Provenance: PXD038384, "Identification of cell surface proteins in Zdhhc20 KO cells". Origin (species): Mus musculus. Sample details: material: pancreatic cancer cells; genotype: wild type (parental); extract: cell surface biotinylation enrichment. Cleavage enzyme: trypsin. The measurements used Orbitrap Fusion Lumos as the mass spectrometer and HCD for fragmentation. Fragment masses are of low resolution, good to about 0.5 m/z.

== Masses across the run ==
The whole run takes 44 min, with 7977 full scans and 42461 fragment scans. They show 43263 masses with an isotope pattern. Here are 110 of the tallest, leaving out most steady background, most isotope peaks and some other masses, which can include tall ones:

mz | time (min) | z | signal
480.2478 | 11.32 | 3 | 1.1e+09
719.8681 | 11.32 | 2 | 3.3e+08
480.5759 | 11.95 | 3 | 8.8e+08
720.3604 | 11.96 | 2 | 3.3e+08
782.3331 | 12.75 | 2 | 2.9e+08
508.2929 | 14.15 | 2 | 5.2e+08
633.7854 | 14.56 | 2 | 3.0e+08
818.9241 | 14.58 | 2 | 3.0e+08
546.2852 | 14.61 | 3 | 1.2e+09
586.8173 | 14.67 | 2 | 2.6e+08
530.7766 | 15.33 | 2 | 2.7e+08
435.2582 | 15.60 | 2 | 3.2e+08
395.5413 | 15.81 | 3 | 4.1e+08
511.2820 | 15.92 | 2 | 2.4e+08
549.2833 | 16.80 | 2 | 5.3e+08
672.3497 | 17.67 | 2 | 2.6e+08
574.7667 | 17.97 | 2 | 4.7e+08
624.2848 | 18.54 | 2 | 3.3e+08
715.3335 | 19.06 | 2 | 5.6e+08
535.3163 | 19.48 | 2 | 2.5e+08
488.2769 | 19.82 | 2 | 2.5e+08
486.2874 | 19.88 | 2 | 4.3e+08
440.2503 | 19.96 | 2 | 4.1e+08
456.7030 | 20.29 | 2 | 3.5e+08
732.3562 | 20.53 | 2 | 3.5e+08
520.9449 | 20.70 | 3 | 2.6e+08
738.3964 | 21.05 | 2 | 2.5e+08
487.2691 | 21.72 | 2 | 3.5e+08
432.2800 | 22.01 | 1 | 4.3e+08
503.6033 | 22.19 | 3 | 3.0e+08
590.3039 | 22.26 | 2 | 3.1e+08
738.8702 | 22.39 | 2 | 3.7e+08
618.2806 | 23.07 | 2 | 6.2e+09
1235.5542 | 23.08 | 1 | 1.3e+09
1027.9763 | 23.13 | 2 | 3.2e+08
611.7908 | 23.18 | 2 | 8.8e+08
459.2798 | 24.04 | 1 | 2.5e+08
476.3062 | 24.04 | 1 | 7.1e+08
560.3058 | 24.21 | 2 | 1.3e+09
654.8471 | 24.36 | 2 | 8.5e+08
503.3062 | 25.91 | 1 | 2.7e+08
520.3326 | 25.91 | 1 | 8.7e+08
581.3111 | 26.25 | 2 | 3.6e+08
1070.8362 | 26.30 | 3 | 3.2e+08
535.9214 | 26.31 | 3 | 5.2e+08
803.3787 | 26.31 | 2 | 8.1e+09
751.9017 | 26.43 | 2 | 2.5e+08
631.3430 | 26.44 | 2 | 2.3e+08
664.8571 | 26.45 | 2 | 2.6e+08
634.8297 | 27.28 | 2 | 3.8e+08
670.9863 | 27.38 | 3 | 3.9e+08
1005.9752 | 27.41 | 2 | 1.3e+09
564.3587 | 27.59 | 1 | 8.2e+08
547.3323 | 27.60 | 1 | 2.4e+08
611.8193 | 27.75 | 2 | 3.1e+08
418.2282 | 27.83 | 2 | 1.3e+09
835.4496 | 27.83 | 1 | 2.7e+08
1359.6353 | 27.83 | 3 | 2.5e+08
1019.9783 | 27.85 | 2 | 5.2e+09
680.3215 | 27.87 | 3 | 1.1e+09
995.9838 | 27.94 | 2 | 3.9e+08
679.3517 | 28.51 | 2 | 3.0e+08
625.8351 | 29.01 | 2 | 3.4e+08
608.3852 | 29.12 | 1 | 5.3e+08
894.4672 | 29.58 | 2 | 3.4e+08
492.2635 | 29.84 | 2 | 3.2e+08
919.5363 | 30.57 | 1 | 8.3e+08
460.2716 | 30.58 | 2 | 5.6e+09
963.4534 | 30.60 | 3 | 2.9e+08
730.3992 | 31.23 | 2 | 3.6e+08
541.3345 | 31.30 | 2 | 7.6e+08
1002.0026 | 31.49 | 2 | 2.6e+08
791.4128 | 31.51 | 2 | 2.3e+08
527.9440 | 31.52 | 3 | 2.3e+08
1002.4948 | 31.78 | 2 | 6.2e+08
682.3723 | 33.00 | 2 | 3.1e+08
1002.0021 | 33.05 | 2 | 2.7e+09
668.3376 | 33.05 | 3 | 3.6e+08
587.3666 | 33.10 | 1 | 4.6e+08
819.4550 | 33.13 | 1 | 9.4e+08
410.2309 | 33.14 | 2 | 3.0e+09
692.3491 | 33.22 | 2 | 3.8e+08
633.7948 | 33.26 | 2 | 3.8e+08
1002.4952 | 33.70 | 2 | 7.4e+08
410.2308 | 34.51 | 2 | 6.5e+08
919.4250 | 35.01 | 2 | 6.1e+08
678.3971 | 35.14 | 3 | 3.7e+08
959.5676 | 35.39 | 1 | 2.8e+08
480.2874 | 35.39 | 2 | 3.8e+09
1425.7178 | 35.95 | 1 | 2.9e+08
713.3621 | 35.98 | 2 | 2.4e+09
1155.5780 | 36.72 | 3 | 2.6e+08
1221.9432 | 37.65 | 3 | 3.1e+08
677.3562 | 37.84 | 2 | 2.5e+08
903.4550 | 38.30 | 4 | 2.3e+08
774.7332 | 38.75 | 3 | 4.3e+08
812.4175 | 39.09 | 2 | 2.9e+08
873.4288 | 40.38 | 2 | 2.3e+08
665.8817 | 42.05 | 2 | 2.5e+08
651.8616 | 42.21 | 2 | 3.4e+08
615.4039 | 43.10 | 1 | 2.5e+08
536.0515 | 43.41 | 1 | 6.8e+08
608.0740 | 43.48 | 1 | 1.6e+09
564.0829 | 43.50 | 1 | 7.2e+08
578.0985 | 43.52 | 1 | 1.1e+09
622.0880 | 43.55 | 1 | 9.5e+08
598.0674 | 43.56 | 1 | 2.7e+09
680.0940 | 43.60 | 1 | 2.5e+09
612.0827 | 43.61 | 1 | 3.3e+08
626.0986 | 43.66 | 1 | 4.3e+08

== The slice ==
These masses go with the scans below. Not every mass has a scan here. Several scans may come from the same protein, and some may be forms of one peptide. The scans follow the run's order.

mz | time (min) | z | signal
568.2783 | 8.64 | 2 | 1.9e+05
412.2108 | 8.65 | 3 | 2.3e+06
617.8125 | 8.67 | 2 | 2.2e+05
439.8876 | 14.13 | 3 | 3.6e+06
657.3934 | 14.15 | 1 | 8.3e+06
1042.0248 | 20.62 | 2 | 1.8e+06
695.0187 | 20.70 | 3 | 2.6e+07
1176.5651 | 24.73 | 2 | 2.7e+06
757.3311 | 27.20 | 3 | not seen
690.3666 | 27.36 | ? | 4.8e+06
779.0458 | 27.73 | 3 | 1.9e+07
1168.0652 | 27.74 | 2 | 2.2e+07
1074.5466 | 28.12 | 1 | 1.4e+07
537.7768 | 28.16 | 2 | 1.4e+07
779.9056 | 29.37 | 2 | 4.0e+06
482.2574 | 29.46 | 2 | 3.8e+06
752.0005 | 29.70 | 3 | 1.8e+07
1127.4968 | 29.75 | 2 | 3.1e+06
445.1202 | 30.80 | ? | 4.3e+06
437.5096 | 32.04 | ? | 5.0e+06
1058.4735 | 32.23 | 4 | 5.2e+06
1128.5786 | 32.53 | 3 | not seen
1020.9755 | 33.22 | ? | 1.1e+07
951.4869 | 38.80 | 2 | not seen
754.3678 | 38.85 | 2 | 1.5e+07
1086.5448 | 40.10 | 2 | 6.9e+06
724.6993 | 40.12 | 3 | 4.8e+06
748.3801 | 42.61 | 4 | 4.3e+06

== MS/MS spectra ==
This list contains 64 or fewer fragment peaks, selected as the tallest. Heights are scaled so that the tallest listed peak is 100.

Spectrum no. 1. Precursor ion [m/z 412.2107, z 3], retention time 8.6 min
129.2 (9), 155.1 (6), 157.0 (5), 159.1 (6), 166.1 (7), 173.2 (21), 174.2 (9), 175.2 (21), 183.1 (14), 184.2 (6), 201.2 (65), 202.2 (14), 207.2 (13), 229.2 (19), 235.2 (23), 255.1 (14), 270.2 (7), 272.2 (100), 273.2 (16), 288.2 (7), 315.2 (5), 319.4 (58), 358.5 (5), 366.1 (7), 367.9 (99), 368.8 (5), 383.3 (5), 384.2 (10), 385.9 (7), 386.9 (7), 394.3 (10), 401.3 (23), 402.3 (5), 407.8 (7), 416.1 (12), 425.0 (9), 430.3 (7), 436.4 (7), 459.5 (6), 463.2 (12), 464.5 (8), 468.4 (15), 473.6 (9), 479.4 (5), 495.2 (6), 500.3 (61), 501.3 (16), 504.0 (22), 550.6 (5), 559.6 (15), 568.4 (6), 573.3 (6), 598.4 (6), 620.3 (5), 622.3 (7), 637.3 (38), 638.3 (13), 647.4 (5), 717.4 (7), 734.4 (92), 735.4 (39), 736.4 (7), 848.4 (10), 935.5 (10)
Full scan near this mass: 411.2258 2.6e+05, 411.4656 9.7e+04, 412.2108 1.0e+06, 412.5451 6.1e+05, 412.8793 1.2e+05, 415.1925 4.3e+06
Putative peptide: VEASNPHVEPR (prob. 0.99)
Protein: Cadherin-6 (Cdh6, P97326)
Annotated peaks: [(175.2, "y1"), (201.2, "a2"), (229.2, "b2"), (255.1, "y2-NH3"), (272.2, "y2"), (319.4, "y5++"), (367.9, "y6++"), (383.3, "y3-H2O"), (384.2, "y3-NH3"), (401.3, "y3"), (402.3, "y3 M+1"), (425.0, "y7++"), (468.4, "y8++"), (500.3, "y4"), (504.0, "y9++"), (568.4, "y10++"), (598.4, "b6"), (637.3, "y5"), (638.3, "y5 M+1"), (734.4, "y6"), (848.4, "y7"), (935.5, "y8")]

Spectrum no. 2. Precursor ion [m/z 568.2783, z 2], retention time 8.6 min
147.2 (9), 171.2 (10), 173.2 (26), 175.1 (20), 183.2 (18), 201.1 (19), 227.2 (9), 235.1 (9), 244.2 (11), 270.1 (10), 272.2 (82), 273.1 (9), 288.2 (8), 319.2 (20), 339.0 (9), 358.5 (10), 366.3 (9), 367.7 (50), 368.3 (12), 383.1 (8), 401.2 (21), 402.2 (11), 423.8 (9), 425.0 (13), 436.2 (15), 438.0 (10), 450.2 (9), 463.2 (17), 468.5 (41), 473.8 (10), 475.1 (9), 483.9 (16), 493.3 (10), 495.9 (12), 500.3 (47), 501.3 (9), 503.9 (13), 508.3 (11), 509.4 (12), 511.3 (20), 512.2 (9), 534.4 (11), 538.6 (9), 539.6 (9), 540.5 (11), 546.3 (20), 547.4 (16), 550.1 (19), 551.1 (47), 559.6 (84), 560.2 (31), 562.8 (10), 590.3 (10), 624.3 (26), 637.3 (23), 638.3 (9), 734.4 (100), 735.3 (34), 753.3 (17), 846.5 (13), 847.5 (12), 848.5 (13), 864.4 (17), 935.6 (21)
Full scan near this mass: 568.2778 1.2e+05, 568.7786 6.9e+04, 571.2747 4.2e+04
Against scan 1, the neutral mass is about 99.07 Da lighter. The two peak together, so the shorter may have broken off the longer in the ion source. Recurring here: scan 1's y5, y6, y6++, y7, y7++, y8, y8++ and y9++.
Putative peptide: EASNPHVEPR (prob. 0.99)
Protein: Cadherin-6 (Cdh6, P97326)
Annotated peaks: [(173.2, "a2"), (175.1, "y1"), (201.1, "b2"), (270.1, "b3-H2O"), (272.2, "y2"), (288.2, "b3"), (367.7, "y6++"), (401.2, "y3"), (425.0, "y7++"), (468.5, "y8++"), (500.3, "y4"), (501.3, "y4 M+1"), (503.9, "y9++"), (559.6, "parent-H2O++"), (560.2, "parent-NH3++"), (637.3, "y5"), (638.3, "y5 M+1"), (734.4, "y6"), (848.5, "y7"), (864.4, "b8"), (935.6, "y8")]

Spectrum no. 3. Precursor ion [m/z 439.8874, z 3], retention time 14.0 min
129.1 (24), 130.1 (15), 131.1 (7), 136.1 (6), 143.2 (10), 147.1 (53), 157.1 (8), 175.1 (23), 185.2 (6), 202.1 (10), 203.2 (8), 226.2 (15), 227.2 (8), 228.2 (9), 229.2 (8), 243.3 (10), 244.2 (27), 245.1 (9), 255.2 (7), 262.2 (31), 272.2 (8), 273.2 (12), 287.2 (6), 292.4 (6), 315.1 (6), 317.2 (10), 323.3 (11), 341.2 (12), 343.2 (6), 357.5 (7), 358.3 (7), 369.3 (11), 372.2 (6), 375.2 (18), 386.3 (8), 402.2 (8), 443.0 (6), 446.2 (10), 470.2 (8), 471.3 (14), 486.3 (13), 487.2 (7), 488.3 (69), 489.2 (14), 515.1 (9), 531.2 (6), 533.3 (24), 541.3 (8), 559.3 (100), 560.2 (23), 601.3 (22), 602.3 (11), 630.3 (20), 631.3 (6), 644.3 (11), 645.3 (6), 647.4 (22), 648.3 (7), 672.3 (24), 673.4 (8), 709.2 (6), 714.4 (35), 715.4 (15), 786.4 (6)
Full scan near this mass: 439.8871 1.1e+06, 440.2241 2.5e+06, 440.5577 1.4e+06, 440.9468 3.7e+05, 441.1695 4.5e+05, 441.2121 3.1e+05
Putative peptide: ACDSGGILDNKPK (prob. 0.99)
Protein: Cadherin-related family member 2 (Cdhr2, E9Q7P9)
Annotated peaks: [(147.1, "y1"), (157.1, "b2-H2O"), (175.1, "b2"), (226.2, "y2-H2O"), (244.2, "y2"), (262.2, "a3"), (372.2, "y3"), (443.0, "y8++"), (471.3, "y9++"), (486.3, "y4"), (515.1, "y10++"), (601.3, "y5"), (602.3, "y5 M+1"), (714.4, "y6"), (715.4, "y6 M+1")]

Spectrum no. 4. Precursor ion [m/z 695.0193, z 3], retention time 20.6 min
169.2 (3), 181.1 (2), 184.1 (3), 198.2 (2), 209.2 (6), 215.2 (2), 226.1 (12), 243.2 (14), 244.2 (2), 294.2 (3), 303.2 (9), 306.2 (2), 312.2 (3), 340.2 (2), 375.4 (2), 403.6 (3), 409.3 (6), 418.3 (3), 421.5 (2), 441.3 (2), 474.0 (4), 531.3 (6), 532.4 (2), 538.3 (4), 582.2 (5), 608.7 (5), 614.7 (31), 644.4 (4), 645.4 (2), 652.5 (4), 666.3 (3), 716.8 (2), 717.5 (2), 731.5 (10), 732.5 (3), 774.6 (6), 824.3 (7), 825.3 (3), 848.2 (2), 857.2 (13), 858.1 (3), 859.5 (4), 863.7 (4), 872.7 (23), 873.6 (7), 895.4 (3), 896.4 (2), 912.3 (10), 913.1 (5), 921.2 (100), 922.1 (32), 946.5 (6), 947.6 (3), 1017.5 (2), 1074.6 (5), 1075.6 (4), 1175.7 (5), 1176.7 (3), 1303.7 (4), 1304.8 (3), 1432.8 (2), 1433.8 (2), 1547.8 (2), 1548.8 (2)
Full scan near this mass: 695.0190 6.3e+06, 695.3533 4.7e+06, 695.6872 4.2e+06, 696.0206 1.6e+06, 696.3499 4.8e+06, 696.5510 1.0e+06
Putative peptide: NQPPVDEGATGASQSLLDRK (prob. 0.99)
Protein: Syndecan-1 (Sdc1, P18828)
Annotated peaks: [(215.2, "a2"), (226.1, "b2-NH3"), (243.2, "b2"), (303.2, "y2"), (312.2, "a3"), (340.2, "b3"), (409.3, "a4"), (418.3, "y3"), (474.0, "y8++"), (531.3, "y4"), (532.4, "y4 M+1"), (614.7, "y18+++"), (644.4, "y5"), (645.4, "y5 M+1"), (652.5, "y13++"), (716.8, "y14++"), (731.5, "y6"), (732.5, "y6 M+1"), (774.6, "y15++"), (859.5, "y7"), (872.7, "y17++"), (912.3, "y18-H2O++ or y18-NH3++"), (921.2, "y18++"), (946.5, "y8"), (947.6, "y8 M+1"), (1017.5, "y9"), (1074.6, "y10"), (1075.6, "y10 M+1"), (1175.7, "y11"), (1176.7, "y11 M+1"), (1303.7, "y13"), (1304.8, "y13 M+1"), (1432.8, "y14"), (1433.8, "y14 M+1"), (1547.8, "y15"), (1548.8, "y15 M+1")]

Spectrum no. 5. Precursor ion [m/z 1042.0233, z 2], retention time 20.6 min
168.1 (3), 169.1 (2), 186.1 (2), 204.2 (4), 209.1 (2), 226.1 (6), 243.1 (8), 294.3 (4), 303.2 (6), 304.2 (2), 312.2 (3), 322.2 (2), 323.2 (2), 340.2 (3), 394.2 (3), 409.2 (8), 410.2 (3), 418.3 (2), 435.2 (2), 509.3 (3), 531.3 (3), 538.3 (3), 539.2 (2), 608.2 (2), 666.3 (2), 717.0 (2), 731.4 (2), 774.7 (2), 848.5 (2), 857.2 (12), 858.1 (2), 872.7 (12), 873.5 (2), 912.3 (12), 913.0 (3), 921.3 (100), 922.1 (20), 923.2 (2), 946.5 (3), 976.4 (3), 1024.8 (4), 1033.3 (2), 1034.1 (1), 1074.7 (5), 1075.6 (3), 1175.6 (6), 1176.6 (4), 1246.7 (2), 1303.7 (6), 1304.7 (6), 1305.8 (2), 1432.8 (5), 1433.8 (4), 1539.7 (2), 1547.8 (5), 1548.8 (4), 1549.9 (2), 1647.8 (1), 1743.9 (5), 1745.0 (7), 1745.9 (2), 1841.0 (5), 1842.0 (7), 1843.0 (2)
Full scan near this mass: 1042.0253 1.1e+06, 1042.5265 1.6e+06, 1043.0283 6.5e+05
The same neutral mass as scan 4, at another charge and at about the same time. The peaks in common include that scan's y8, y10, y11, y13, y14, y15, y17++ and y18++.
Putative peptide: NQPPVDEGATGASQSLLDRK (prob. 0.99)
Protein: Syndecan-1 (Sdc1, P18828)
Annotated peaks: [(226.1, "b2-NH3"), (243.1, "b2"), (303.2, "y2"), (312.2, "a3"), (322.2, "b3-H2O"), (340.2, "b3"), (409.2, "a4"), (418.3, "y3"), (531.3, "y4"), (731.4, "y6"), (872.7, "y17++"), (912.3, "y18-H2O++"), (921.3, "y18++"), (946.5, "y8"), (1074.7, "y10"), (1075.6, "y10 M+1"), (1175.6, "y11"), (1176.6, "y11 M+1"), (1246.7, "y12"), (1303.7, "y13"), (1304.7, "y13 M+1"), (1432.8, "y14"), (1433.8, "y14 M+1"), (1547.8, "y15"), (1548.8, "y15 M+1"), (1647.8, "b17-H2O"), (1743.9, "y17"), (1841.0, "y18")]

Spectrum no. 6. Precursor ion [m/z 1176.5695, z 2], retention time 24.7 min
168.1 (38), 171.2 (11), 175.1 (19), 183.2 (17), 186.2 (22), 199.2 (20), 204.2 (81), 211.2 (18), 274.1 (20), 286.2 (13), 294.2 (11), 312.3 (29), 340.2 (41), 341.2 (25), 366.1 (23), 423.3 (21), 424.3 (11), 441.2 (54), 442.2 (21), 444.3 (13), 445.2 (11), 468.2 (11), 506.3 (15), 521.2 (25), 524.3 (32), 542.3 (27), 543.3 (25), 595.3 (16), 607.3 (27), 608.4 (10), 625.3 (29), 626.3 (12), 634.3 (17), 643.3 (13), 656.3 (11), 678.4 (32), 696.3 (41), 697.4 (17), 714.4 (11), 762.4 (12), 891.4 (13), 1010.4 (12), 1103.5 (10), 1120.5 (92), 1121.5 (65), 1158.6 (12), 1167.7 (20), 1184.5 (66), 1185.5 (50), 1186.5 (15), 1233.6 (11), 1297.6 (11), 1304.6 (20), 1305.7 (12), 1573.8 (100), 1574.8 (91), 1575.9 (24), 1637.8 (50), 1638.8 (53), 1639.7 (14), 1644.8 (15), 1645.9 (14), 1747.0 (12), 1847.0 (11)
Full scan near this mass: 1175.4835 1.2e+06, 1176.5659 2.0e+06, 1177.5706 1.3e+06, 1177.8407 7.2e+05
Putative peptide: TPIETTAPTAAIPGTNM(ox)YNTDR selected as M+1 (prob. 0.85)
Protein: Cadherin-related family member 2 (Cdhr2, E9Q7P9)
Annotated peaks: [(171.2, "a2"), (175.1, "y1"), (199.2, "b2"), (294.2, "b3-H2O"), (312.3, "b3"), (423.3, "b4-H2O"), (441.2, "b4"), (442.2, "b4 M+1"), (524.3, "b5-H2O"), (542.3, "b5"), (625.3, "b6-H2O"), (626.3, "b6-H2O M+1"), (643.3, "b6"), (696.3, "b7-H2O"), (697.4, "b7-H2O M+1"), (714.4, "b7"), (1167.7, "b12"), (1184.5, "y10"), (1185.5, "y10 M+1"), (1297.6, "y11"), (1637.8, "y15"), (1638.8, "y15 M+1"), (1847.0, "b18")]

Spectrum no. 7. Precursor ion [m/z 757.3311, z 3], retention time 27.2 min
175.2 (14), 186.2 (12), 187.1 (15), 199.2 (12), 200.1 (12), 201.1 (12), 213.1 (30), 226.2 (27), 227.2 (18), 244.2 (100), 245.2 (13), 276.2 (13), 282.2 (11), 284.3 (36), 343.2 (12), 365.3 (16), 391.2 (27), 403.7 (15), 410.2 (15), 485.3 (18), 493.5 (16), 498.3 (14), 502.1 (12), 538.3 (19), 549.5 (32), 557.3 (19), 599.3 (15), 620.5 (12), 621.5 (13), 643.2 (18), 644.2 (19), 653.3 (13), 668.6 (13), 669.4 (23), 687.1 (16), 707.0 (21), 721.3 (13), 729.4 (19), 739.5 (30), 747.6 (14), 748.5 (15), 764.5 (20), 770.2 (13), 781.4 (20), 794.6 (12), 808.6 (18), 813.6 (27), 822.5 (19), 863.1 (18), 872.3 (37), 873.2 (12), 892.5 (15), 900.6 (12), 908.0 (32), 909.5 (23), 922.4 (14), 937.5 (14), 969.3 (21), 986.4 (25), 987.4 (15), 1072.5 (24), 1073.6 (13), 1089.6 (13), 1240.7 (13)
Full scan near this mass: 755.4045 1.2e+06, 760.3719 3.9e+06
Putative peptide: GSHQM(ox)SLDNPDYQQDFFPK (prob. 0.99)
Protein: Epidermal growth factor receptor (Egfr, Q01279)
Annotated peaks: [(226.2, "y2-H2O"), (244.2, "y2"), (282.2, "b3"), (391.2, "y3"), (410.2, "b4"), (538.3, "y4"), (557.3, "b5"), (643.2, "y10++"), (644.2, "b6"), (653.3, "y5"), (729.4, "a7"), (781.4, "y6"), (872.3, "b8"), (873.2, "b8 M+1"), (892.5, "y7-NH3"), (909.5, "y7"), (986.4, "b9"), (987.4, "b9 M+1"), (1072.5, "y8"), (1073.6, "y8 M+1")]

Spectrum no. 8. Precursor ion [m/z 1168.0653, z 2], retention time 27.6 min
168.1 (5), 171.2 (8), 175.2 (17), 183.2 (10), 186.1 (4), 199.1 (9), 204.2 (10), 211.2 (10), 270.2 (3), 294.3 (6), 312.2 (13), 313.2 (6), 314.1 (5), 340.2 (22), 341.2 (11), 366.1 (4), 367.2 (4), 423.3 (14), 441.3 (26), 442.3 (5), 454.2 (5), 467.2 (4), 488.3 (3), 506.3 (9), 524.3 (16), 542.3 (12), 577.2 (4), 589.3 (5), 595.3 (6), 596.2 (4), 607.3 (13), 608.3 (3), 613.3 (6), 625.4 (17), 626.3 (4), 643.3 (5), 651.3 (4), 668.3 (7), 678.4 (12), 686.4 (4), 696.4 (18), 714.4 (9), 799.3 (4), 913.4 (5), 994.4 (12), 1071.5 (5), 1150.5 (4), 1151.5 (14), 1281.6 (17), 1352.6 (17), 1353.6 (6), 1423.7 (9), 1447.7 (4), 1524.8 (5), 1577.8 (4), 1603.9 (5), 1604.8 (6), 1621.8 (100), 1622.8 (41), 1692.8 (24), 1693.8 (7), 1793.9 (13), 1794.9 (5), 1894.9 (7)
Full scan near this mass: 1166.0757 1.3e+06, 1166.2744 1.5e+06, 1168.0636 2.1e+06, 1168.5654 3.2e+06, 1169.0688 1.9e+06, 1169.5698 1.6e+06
Putative peptide: TPIETTAPTAAIPGTNMYNTDR (prob. 0.99)
Protein: Cadherin-related family member 2 (Cdhr2, E9Q7P9)
Annotated peaks: [(171.2, "a2"), (175.2, "y1"), (199.1, "b2"), (294.3, "b3-H2O"), (312.2, "b3"), (423.3, "b4-H2O"), (441.3, "b4"), (442.3, "b4 M+1"), (488.3, "y4-NH3"), (524.3, "b5-H2O"), (542.3, "b5"), (625.4, "b6-H2O"), (643.3, "b6"), (651.3, "y5-NH3"), (668.3, "y5"), (686.4, "a7"), (696.4, "b7-H2O"), (714.4, "b7"), (799.3, "y6"), (913.4, "y7"), (1071.5, "y9"), (1150.5, "y10-H2O"), (1151.5, "y10-NH3"), (1281.6, "y11"), (1352.6, "y12"), (1353.6, "y12 M+1"), (1423.7, "y13"), (1524.8, "y14"), (1603.9, "y15-H2O"), (1604.8, "y15-NH3"), (1621.8, "y15"), (1622.8, "y15 M+1"), (1692.8, "y16"), (1693.8, "y16 M+1"), (1793.9, "y17"), (1794.9, "y17 M+1"), (1894.9, "y18")]

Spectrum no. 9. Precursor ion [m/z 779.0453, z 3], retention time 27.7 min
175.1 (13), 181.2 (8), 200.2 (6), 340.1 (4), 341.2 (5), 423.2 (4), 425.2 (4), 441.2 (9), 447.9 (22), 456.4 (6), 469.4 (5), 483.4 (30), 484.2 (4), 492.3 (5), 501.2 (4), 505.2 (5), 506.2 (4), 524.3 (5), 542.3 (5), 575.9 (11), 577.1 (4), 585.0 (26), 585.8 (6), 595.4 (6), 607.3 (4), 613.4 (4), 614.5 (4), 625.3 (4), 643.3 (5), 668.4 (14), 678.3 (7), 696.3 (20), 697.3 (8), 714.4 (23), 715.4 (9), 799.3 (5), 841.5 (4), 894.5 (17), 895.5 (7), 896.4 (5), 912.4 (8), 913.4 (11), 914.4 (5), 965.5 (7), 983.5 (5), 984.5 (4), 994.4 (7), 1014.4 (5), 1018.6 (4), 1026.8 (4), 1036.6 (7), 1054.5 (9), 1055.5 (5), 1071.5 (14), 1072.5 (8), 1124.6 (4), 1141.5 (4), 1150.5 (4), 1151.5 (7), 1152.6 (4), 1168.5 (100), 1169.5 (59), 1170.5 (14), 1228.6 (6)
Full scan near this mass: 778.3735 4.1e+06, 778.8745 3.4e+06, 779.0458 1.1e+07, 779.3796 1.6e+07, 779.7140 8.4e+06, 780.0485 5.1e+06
Same neutral mass as scan 8, at another charge and at about the same time. Shared peaks include scan 8's b5, b6, b7, y1, y5, y6, y7 and y9.
Putative peptide: TPIETTAPTAAIPGTNMYNTDR (prob. 0.99)
Protein: Cadherin-related family member 2 (Cdhr2, E9Q7P9)
Annotated peaks: [(175.1, "y1"), (181.2, "b2-H2O"), (423.2, "b4-H2O"), (441.2, "b4"), (505.2, "y4"), (524.3, "b5-H2O"), (542.3, "b5"), (625.3, "b6-H2O"), (643.3, "b6"), (668.4, "y5"), (696.3, "b7-H2O"), (697.3, "b7-H2O M+1"), (714.4, "b7"), (715.4, "b7 M+1"), (799.3, "y6"), (894.5, "b9-H2O"), (895.5, "b9-H2O M+1"), (912.4, "b9"), (913.4, "y7"), (914.4, "y7 M+1"), (965.5, "b10-H2O"), (983.5, "b10"), (1014.4, "y8"), (1054.5, "b11"), (1055.5, "b11 M+1"), (1071.5, "y9"), (1072.5, "y9 M+1"), (1150.5, "y10-H2O"), (1151.5, "y10-NH3"), (1152.6, "y10-NH3 M+1"), (1168.5, "y10"), (1169.5, "y10 M+1")]

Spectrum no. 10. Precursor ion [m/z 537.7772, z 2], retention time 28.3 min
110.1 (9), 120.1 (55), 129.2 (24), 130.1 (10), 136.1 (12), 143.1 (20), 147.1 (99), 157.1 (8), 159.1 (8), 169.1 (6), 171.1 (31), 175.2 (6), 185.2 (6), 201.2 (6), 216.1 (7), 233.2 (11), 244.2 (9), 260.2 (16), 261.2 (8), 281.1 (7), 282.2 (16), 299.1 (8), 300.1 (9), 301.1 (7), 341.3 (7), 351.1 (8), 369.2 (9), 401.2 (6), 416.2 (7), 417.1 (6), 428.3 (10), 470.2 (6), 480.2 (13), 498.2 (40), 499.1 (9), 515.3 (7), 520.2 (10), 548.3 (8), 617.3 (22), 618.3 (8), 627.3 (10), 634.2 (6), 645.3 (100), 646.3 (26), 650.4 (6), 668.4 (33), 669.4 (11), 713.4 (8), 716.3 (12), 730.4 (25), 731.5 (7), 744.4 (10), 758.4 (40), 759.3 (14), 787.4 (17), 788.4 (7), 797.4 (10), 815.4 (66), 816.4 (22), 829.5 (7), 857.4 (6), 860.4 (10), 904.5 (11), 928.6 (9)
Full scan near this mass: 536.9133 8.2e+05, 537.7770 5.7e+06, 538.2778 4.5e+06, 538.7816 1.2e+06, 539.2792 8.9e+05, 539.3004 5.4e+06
Putative peptide: VAPPSSEFIGA (prob. 0.90)
Protein: Epidermal growth factor receptor (Egfr, Q01279)
Annotated peaks: [(120.1, "imm. F"), (129.2, "y2-H2O"), (143.1, "a2"), (147.1, "y2"), (171.1, "b2"), (260.2, "y3"), (650.4, "b7-H2O"), (668.4, "b7"), (669.4, "b7 M+1"), (797.4, "b8-H2O"), (815.4, "b8"), (816.4, "b8 M+1"), (904.5, "y9"), (928.6, "b9")]

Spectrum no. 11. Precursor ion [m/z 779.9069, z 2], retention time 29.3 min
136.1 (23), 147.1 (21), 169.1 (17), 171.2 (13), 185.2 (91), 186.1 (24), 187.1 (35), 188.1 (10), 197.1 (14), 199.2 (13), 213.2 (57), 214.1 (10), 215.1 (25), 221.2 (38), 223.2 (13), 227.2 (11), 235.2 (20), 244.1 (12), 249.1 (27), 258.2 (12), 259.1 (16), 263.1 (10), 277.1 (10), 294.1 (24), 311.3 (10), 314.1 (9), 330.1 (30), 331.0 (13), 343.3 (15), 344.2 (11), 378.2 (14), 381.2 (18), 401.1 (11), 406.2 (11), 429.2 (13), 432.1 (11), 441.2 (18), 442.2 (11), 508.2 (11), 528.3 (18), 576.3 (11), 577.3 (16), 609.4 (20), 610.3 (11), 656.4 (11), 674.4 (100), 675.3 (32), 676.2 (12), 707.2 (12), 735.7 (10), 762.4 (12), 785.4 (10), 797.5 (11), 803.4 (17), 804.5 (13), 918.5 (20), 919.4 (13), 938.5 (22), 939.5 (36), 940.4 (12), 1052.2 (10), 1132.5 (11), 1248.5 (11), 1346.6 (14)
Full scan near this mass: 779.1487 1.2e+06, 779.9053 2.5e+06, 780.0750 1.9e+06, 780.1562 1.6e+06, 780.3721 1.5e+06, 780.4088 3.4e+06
Putative peptide: IVVDDVDEPPVFSK (prob. 0.98)
Protein: Cadherin-6 (Cdh6, P97326)
Annotated peaks: [(147.1, "y1"), (185.2, "a2"), (213.2, "b2"), (294.1, "b3-H2O"), (381.2, "y3"), (577.3, "y5"), (656.4, "y6-H2O"), (674.4, "y6"), (675.3, "y6 M+1"), (785.4, "y7-H2O"), (803.4, "y7"), (918.5, "y8"), (919.4, "y8 M+1"), (1132.5, "y10"), (1346.6, "y12")]

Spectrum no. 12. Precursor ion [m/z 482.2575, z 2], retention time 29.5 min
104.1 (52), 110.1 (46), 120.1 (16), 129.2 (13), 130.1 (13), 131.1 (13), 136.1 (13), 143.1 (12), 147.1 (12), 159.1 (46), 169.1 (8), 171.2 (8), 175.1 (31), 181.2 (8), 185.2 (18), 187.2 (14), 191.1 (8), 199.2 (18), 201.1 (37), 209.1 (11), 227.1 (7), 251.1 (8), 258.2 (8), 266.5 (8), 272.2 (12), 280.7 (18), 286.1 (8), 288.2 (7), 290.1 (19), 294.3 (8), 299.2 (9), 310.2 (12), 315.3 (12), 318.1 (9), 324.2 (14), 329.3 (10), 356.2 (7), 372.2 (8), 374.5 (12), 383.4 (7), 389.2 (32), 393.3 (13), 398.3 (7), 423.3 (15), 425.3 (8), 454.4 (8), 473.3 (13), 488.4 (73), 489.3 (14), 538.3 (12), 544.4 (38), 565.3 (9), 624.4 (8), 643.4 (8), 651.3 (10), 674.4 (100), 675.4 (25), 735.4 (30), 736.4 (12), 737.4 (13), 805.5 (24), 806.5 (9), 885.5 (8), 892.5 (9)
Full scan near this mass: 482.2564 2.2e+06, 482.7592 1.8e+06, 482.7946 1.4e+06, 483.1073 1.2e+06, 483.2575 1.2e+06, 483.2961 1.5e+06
Putative peptide: ASMWVTIR (prob. 0.99)
Protein: Cadherin-related family member 2 (Cdhr2, E9Q7P9)
Annotated peaks: [(104.1, "imm. M"), (131.1, "a2"), (159.1, "imm. W"), (175.1, "y1"), (272.2, "b3-H2O"), (288.2, "y2"), (290.1, "b3"), (372.2, "y3-NH3"), (389.2, "y3"), (473.3, "parent-H2O++"), (488.4, "y4"), (489.3, "y4 M+1"), (674.4, "y5"), (675.4, "y5 M+1"), (805.5, "y6"), (806.5, "y6 M+1"), (892.5, "y7")]

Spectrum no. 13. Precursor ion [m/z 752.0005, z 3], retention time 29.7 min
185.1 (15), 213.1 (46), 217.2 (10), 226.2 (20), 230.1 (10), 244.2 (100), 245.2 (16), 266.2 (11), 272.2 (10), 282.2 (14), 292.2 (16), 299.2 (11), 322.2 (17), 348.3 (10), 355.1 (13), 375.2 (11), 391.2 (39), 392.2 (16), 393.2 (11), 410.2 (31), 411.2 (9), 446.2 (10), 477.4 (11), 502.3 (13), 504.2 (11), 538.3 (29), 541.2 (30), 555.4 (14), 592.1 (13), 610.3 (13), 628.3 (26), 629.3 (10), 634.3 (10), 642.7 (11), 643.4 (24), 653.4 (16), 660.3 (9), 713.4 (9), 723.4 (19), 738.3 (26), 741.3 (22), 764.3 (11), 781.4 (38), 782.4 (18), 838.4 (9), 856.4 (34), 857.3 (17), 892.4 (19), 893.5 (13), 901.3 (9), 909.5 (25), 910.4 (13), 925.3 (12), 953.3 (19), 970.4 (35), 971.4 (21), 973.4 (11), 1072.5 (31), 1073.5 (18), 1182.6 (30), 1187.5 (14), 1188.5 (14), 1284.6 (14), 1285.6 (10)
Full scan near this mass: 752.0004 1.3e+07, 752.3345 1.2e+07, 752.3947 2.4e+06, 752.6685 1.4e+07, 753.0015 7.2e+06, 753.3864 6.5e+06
Compared with scan 7, this peptide measures about 15.99 Da lighter. Recurring here: that scan's y2, y3, y4, y5, y6, y7, y8 and y10++. Shifted by that mass: scan 7's b5 to 541.2, b6 to 628.3, b8 to 856.4, b9 to 970.4.
Putative peptide: GSHQMSLDNPDYQQDFFPK (prob. 0.99)
Protein: Epidermal growth factor receptor (Egfr, Q01279)
Annotated peaks: [(226.2, "y2-H2O"), (244.2, "y2"), (282.2, "b3"), (391.2, "y3"), (410.2, "b4"), (411.2, "b4 M+1"), (538.3, "y4"), (541.2, "b5"), (592.1, "b11++"), (610.3, "b6-H2O"), (628.3, "b6"), (629.3, "b6 M+1"), (642.7, "y10++"), (653.4, "y5"), (713.4, "a7"), (723.4, "b7-H2O"), (741.3, "b7"), (764.3, "y6-NH3"), (781.4, "y6"), (782.4, "y6 M+1"), (838.4, "b8-H2O"), (856.4, "b8"), (892.4, "y7-NH3"), (893.5, "y7-NH3 M+1"), (909.5, "y7"), (910.4, "y7 M+1"), (970.4, "b9"), (971.4, "b9 M+1"), (1072.5, "y8"), (1073.5, "y8 M+1"), (1182.6, "b11"), (1187.5, "y9"), (1284.6, "y10"), (1285.6, "y10 M+1")]

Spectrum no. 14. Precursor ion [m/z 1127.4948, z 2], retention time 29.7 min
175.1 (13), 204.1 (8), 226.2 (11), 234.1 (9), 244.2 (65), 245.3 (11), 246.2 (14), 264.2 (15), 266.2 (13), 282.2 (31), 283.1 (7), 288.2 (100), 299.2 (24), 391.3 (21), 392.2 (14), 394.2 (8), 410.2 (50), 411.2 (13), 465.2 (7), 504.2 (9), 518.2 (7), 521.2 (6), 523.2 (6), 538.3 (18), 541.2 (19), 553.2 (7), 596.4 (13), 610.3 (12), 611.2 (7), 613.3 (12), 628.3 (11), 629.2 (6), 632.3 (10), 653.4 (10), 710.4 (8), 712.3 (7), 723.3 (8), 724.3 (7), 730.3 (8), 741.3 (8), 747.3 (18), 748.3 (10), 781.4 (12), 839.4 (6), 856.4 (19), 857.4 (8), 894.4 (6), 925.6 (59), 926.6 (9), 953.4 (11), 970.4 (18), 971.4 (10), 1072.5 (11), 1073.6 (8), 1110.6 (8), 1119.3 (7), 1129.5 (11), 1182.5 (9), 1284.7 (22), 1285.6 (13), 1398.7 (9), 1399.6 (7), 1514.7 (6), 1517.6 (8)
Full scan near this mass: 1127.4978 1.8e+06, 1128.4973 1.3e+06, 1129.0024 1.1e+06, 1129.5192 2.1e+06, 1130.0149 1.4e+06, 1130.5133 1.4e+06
The same neutral mass as scan 13, at another charge and at about the same time. Shared peaks include scan 13's b11, y2, y3, y4, y5, y6, y8 and y10.
Putative peptide: GSHQMSLDNPDYQQDFFPK (prob. 0.99)
Protein: Epidermal growth factor receptor (Egfr, Q01279)
Annotated peaks: [(226.2, "y2-H2O"), (244.2, "y2"), (264.2, "b3-H2O"), (282.2, "b3"), (391.3, "y3"), (410.2, "b4"), (411.2, "b4 M+1"), (521.2, "y4-NH3"), (523.2, "b5-H2O"), (538.3, "y4"), (541.2, "b5"), (610.3, "b6-H2O"), (628.3, "b6"), (653.4, "y5"), (723.3, "b7-H2O"), (741.3, "b7"), (781.4, "y6"), (839.4, "b8-NH3"), (856.4, "b8"), (857.4, "b8 M+1"), (953.4, "b9-NH3"), (970.4, "b9"), (971.4, "b9 M+1"), (1072.5, "y8"), (1073.6, "y8 M+1"), (1182.5, "b11"), (1284.7, "y10"), (1285.6, "y10 M+1"), (1398.7, "y11"), (1399.6, "y11 M+1")]

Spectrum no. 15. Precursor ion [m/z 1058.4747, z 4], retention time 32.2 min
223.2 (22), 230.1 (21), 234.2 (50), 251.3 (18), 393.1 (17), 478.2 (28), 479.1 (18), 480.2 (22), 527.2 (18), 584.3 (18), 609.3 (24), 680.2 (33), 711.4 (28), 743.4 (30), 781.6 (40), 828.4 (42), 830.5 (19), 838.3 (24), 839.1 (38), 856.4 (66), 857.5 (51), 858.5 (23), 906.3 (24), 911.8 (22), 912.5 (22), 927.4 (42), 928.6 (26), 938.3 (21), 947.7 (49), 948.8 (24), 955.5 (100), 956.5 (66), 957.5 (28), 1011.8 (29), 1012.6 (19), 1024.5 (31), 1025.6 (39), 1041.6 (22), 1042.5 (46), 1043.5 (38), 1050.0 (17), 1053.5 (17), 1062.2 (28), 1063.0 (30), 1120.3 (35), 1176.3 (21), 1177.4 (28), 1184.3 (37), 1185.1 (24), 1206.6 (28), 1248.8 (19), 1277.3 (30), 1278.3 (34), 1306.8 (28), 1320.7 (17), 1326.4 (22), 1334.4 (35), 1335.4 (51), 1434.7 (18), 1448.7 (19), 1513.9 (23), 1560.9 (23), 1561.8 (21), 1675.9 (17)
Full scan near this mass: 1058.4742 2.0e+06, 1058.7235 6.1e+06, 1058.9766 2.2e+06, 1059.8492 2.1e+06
Putative peptide: EDIRDNIVSYNDEGGGEEDTQAFDIGTLRN(deam)PEAMEDSK (prob. 0.75); or EDIRDNIVSYNDEGGGEEDTQAFDIGTLRNPEAMEDSK selected as M+1 (prob. 0.10)
Protein: Cadherin-6 (Cdh6, P97326)
Annotated peaks (first sequence): [(234.2, "y2"), (478.2, "y4"), (609.3, "y5"), (680.2, "y6"), (743.4, "b6"), (781.6, "y14++"), (828.4, "a7"), (856.4, "b7"), (906.3, "y8"), (912.5, "y16++"), (955.5, "b8"), (956.5, "b8 M+1"), (1024.5, "b9-H2O"), (1042.5, "b9"), (1043.5, "b9 M+1"), (1053.5, "y19-H2O++"), (1063.0, "y19++"), (1120.3, "y20++"), (1177.4, "y10"), (1184.3, "y21++"), (1278.3, "b23++"), (1334.4, "y25++"), (1434.7, "b12"), (1448.7, "y13"), (1513.9, "y28++")]

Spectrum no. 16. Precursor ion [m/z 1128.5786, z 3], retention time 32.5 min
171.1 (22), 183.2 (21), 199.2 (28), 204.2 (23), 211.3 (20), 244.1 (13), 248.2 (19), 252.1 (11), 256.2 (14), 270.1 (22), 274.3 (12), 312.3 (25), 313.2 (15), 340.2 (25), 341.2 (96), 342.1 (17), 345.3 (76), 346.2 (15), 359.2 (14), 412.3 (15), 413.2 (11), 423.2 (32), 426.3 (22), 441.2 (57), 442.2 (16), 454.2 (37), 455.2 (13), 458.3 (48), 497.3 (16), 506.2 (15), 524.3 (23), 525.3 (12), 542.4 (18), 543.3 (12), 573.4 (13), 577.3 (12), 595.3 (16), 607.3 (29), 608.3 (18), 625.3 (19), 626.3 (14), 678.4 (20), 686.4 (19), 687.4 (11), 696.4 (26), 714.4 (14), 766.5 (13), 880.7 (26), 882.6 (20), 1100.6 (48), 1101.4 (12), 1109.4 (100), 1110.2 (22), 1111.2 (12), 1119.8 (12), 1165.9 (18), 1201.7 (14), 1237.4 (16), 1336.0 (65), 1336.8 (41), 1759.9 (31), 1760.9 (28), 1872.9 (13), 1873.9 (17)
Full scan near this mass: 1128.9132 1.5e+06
Compared with scan 8, the neutral mass is about 1048.60 Da heavier. Recurring here: scan 8's b2, b3, b4, b5 and b7.
Putative peptide: TPIETTAPTAAIPGTNMYNTDRANPVLDLPTK (prob. 0.90)
Protein: Cadherin-related family member 2 (Cdhr2, E9Q7P9)
Annotated peaks: [(171.1, "a2"), (199.2, "b2"), (248.2, "y2"), (312.3, "b3"), (345.3, "y3"), (423.2, "b4-H2O"), (441.2, "b4"), (442.2, "b4 M+1"), (458.3, "y4"), (524.3, "b5-H2O"), (542.4, "b5"), (573.4, "y5"), (625.3, "b6-H2O"), (686.4, "y6 or a7"), (696.4, "b7-H2O"), (714.4, "b7"), (882.6, "y8"), (1109.4, "y20++"), (1165.9, "y21++"), (1336.0, "y25++")]

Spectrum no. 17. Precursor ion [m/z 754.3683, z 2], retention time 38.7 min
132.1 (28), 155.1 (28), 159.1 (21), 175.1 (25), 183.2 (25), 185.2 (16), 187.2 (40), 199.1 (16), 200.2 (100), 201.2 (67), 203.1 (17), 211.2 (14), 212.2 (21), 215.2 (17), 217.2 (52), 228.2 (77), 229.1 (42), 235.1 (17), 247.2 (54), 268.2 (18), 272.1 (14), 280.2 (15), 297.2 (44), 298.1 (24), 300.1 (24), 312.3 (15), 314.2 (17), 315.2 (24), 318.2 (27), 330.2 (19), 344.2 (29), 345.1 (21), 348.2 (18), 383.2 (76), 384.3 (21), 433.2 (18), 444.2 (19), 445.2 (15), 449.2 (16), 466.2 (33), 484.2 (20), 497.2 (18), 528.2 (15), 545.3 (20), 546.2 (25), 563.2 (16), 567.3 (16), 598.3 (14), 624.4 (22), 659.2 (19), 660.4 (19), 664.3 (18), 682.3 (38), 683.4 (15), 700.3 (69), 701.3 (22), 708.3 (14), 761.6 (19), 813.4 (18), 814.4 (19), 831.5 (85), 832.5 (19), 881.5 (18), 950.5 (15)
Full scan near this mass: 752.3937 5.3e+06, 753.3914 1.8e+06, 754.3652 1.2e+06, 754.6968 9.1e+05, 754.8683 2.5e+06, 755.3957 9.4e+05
Putative peptide: NLSFTNPGLDTTDL (prob. 0.99)
Protein: Cadherin-related family member 2 (Cdhr2, E9Q7P9)
Annotated peaks: [(132.1, "y1"), (200.2, "a2"), (211.2, "b2-NH3"), (228.2, "b2"), (247.2, "y2"), (297.2, "b3-H2O"), (315.2, "b3"), (330.2, "y3-H2O"), (348.2, "y3"), (444.2, "b4-H2O"), (449.2, "y4"), (545.3, "b5-H2O"), (546.2, "b5-NH3 or y5-H2O"), (563.2, "b5"), (660.4, "b6-NH3"), (813.4, "b8-H2O or y8-H2O"), (814.4, "b8-NH3"), (831.5, "y8"), (832.5, "y8 M+1")]

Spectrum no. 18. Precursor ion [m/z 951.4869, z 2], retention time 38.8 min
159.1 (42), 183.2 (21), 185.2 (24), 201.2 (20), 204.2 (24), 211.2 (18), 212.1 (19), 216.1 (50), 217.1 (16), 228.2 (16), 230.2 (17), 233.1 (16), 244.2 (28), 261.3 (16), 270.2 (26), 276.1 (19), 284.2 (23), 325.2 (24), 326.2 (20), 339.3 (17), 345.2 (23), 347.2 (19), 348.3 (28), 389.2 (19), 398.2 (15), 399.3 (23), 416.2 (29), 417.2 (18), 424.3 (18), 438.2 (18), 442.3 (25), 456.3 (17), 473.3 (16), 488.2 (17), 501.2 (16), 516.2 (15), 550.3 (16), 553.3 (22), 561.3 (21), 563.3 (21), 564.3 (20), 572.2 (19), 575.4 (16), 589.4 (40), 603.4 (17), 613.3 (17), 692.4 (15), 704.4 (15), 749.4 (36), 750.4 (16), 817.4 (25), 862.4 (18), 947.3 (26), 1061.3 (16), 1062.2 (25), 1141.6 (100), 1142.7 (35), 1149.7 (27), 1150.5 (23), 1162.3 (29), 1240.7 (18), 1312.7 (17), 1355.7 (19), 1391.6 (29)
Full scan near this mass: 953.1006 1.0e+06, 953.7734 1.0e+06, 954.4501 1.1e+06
Putative peptide: TNMSLDVPLQVDFPTPK (prob. 0.99)
Protein: Amyloid beta precursor protein binding family B member 2 (Apbb2, Q9DBR4)
Annotated peaks: [(216.1, "b2"), (244.2, "y2"), (345.2, "y3"), (347.2, "b3"), (416.2, "b4-H2O"), (424.3, "y4-H2O"), (442.3, "y4"), (589.4, "y5"), (704.4, "y6"), (1141.6, "y10"), (1142.7, "y10 M+1"), (1240.7, "y11"), (1355.7, "y12")]

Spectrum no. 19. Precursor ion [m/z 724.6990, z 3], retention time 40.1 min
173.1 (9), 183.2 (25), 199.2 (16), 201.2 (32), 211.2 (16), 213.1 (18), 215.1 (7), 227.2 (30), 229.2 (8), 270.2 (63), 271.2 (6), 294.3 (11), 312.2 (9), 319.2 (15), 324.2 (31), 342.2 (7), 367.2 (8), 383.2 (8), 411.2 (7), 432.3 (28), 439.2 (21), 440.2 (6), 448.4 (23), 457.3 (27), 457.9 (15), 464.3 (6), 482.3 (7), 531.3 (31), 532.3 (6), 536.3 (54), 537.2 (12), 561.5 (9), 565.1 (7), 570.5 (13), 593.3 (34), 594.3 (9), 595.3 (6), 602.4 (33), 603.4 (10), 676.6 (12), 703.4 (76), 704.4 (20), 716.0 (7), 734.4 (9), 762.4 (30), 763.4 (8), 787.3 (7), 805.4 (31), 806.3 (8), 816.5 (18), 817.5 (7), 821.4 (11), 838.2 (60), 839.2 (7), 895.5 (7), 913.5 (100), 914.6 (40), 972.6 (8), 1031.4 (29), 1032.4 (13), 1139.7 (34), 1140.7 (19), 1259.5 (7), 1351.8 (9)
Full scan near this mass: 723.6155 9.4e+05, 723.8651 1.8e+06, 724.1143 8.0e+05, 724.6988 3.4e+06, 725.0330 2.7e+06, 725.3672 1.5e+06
Putative peptide: DLPGDPPEPDPEPLTAVLSGR (prob. 0.99)
Protein: Cadherin-related family member 2 (Cdhr2, E9Q7P9)
Annotated peaks: [(201.2, "a2"), (215.1, "y2-NH3"), (229.2, "b2"), (319.2, "y3"), (383.2, "b4"), (411.2, "b8++"), (432.3, "y4"), (457.3, "y9++"), (531.3, "y5"), (532.3, "y5 M+1"), (561.5, "y11-H2O++"), (570.5, "y11++"), (595.3, "b6"), (602.4, "y6"), (603.4, "y6 M+1"), (676.6, "y13++"), (703.4, "y7"), (704.4, "y7 M+1"), (816.5, "y8"), (817.5, "y8 M+1"), (821.4, "b8"), (838.2, "y16++"), (913.5, "y9"), (914.6, "y9 M+1"), (972.6, "y19++"), (1139.7, "y11"), (1140.7, "y11 M+1"), (1259.5, "b12"), (1351.8, "y13")]

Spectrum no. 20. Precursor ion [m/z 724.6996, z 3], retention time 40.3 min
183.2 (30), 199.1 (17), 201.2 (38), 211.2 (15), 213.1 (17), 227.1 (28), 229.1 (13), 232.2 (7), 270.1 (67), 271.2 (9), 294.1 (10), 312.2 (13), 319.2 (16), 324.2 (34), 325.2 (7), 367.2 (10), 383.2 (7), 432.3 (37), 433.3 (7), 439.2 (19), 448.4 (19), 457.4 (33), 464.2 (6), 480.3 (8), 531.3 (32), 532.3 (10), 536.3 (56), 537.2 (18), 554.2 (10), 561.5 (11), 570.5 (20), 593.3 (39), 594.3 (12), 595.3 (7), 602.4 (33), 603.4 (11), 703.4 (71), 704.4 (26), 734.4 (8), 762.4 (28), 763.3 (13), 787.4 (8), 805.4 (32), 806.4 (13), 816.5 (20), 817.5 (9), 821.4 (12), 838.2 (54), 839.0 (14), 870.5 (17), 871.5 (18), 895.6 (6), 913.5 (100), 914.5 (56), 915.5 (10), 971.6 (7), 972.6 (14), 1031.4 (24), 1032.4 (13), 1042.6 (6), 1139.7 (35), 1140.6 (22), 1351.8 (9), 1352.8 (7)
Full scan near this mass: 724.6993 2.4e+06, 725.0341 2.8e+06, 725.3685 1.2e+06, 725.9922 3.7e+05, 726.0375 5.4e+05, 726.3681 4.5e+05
Same precursor as scan 19 and at about the same time. The peaks in common include that scan's y8, y9, y9++, y11, y11++, y13, y16++ and y19++.
Putative peptide: DLPGDPPEPDPEPLTAVLSGR (prob. 0.99)
Protein: Cadherin-related family member 2 (Cdhr2, E9Q7P9)
Annotated peaks: [(201.2, "a2"), (211.2, "b2-H2O"), (229.1, "b2"), (232.2, "y2"), (319.2, "y3"), (383.2, "b4"), (432.3, "y4"), (433.3, "y4 M+1"), (457.4, "y9++"), (480.3, "b5-H2O"), (531.3, "y5"), (532.3, "y5 M+1"), (561.5, "y11-H2O++"), (570.5, "y11++"), (602.4, "y6"), (603.4, "y6 M+1"), (703.4, "y7"), (704.4, "y7 M+1"), (816.5, "y8"), (817.5, "y8 M+1"), (821.4, "b8"), (838.2, "y16++"), (913.5, "y9"), (914.5, "y9 M+1"), (972.6, "y19++"), (1042.6, "y10"), (1139.7, "y11"), (1140.6, "y11 M+1"), (1351.8, "y13"), (1352.8, "y13 M+1")]

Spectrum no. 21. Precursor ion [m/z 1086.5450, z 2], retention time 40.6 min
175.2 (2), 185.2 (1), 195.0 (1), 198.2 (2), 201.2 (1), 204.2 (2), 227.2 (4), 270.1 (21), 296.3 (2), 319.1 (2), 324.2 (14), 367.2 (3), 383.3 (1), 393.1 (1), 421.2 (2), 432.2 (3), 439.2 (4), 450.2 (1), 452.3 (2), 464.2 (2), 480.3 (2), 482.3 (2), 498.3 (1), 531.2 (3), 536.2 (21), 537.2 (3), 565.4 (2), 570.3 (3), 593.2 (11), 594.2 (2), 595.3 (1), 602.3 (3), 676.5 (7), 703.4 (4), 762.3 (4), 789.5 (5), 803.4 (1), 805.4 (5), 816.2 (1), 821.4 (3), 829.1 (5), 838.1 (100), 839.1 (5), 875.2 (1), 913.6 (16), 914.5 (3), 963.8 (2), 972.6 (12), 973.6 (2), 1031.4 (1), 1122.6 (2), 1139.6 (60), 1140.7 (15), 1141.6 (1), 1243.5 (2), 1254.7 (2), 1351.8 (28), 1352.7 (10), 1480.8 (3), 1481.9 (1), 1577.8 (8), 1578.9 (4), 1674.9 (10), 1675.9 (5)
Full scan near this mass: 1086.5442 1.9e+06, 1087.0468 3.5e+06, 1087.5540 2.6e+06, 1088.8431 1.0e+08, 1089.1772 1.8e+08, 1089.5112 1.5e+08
The same neutral mass as scan 19, at another charge. Recurring here: scan 19's y7, y9, y11, y11++, y13, y13++, y16++ and y19++.
Putative peptide: DLPGDPPEPDPEPLTAVLSGR (prob. 0.99)
Protein: Cadherin-related family member 2 (Cdhr2, E9Q7P9)
Annotated peaks: [(175.2, "y1"), (201.2, "a2"), (383.3, "b4"), (432.2, "y4"), (480.3, "b5-H2O"), (498.3, "b5"), (570.3, "y11++"), (602.3, "y6"), (676.5, "y13++"), (703.4, "y7"), (789.5, "y15++"), (803.4, "b8-H2O"), (821.4, "b8"), (829.1, "y16-H2O++"), (838.1, "y16++"), (913.6, "y9"), (914.5, "y9 M+1"), (972.6, "y19++"), (1139.6, "y11"), (1140.7, "y11 M+1"), (1254.7, "y12"), (1351.8, "y13"), (1352.7, "y13 M+1"), (1480.8, "y14"), (1481.9, "y14 M+1"), (1577.8, "y15"), (1578.9, "y15 M+1"), (1674.9, "y16"), (1675.9, "y16 M+1")]

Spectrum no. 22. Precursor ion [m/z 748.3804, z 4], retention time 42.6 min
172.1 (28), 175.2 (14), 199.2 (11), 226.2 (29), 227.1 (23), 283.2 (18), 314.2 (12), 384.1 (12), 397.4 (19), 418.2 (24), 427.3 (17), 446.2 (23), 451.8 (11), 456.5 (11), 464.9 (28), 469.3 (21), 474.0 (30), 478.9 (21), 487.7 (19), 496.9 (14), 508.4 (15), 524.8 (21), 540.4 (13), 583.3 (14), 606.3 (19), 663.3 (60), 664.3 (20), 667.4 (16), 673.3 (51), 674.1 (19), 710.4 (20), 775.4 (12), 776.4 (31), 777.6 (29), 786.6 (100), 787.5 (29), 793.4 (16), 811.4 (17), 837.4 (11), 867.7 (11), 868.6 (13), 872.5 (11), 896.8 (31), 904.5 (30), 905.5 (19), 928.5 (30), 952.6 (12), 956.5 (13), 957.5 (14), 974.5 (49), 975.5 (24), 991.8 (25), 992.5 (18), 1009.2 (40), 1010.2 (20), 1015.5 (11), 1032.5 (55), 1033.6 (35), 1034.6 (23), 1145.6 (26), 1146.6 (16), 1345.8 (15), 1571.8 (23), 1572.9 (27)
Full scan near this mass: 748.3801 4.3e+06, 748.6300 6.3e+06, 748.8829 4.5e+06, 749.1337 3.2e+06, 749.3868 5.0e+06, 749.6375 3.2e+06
Putative peptide: unassigned

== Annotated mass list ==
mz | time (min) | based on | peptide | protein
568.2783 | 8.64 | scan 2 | EASNPHVEPR | Cdh6
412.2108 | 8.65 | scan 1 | VEASNPHVEPR | Cdh6
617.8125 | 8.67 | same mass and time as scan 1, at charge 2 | VEASNPHVEPR | Cdh6
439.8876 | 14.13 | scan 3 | ACDSGGILDNKPK | Cdhr2
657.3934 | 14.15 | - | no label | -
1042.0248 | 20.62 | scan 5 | NQPPVDEGATGASQSLLDRK | Sdc1
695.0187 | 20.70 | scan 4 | NQPPVDEGATGASQSLLDRK | Sdc1
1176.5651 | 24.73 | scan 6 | TPIETTAPTAAIPGTNM(ox)YNTDR selected as M+1 | Cdhr2
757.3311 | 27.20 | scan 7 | GSHQM(ox)SLDNPDYQQDFFPK | Egfr
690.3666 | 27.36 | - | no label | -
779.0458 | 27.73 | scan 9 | TPIETTAPTAAIPGTNMYNTDR | Cdhr2
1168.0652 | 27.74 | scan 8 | TPIETTAPTAAIPGTNMYNTDR | Cdhr2
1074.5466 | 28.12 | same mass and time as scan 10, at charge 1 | VAPPSSEFIGA | Egfr
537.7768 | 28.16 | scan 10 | VAPPSSEFIGA | Egfr
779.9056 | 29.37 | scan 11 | IVVDDVDEPPVFSK | Cdh6
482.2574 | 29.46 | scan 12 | ASMWVTIR | Cdhr2
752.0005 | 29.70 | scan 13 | GSHQMSLDNPDYQQDFFPK | Egfr
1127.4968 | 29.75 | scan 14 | GSHQMSLDNPDYQQDFFPK | Egfr
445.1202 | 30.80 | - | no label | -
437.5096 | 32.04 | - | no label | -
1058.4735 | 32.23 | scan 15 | EDIRDNIVSYNDEGGGEEDTQAFDIGTLRN(deam)PEAMEDSK (uncertain) | Cdh6
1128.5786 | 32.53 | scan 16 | TPIETTAPTAAIPGTNMYNTDRANPVLDLPTK | Cdhr2
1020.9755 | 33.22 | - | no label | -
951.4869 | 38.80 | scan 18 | TNMSLDVPLQVDFPTPK | Apbb2
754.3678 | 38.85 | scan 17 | NLSFTNPGLDTTDL | Cdhr2
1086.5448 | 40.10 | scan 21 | DLPGDPPEPDPEPLTAVLSGR | Cdhr2
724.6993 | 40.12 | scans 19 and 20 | DLPGDPPEPDPEPLTAVLSGR | Cdhr2
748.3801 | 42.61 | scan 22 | no label | -

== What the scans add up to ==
- Scans 1, 2, 11 and 15: 4 peptides of Cadherin-6 (Cdh6, P97326). These scans cover residues 347-357, 372-385 and 650-687 of its 790 residues.
- Scans 3, 6, 8, 9, 12, 16, 17, 19, 20 and 21: 6 peptides of Cadherin-related family member 2 (Cdhr2, E9Q7P9). These scans cover residues 206-218, 335-342, 1195-1226, 1264-1284 and 1295-1308 of its 1308 residues.
- Scans 7, 10, 13 and 14: 2 peptides of Epidermal growth factor receptor (Egfr, Q01279). These scans cover residues 1161-1179 and 1200-1210 of its 1210 residues.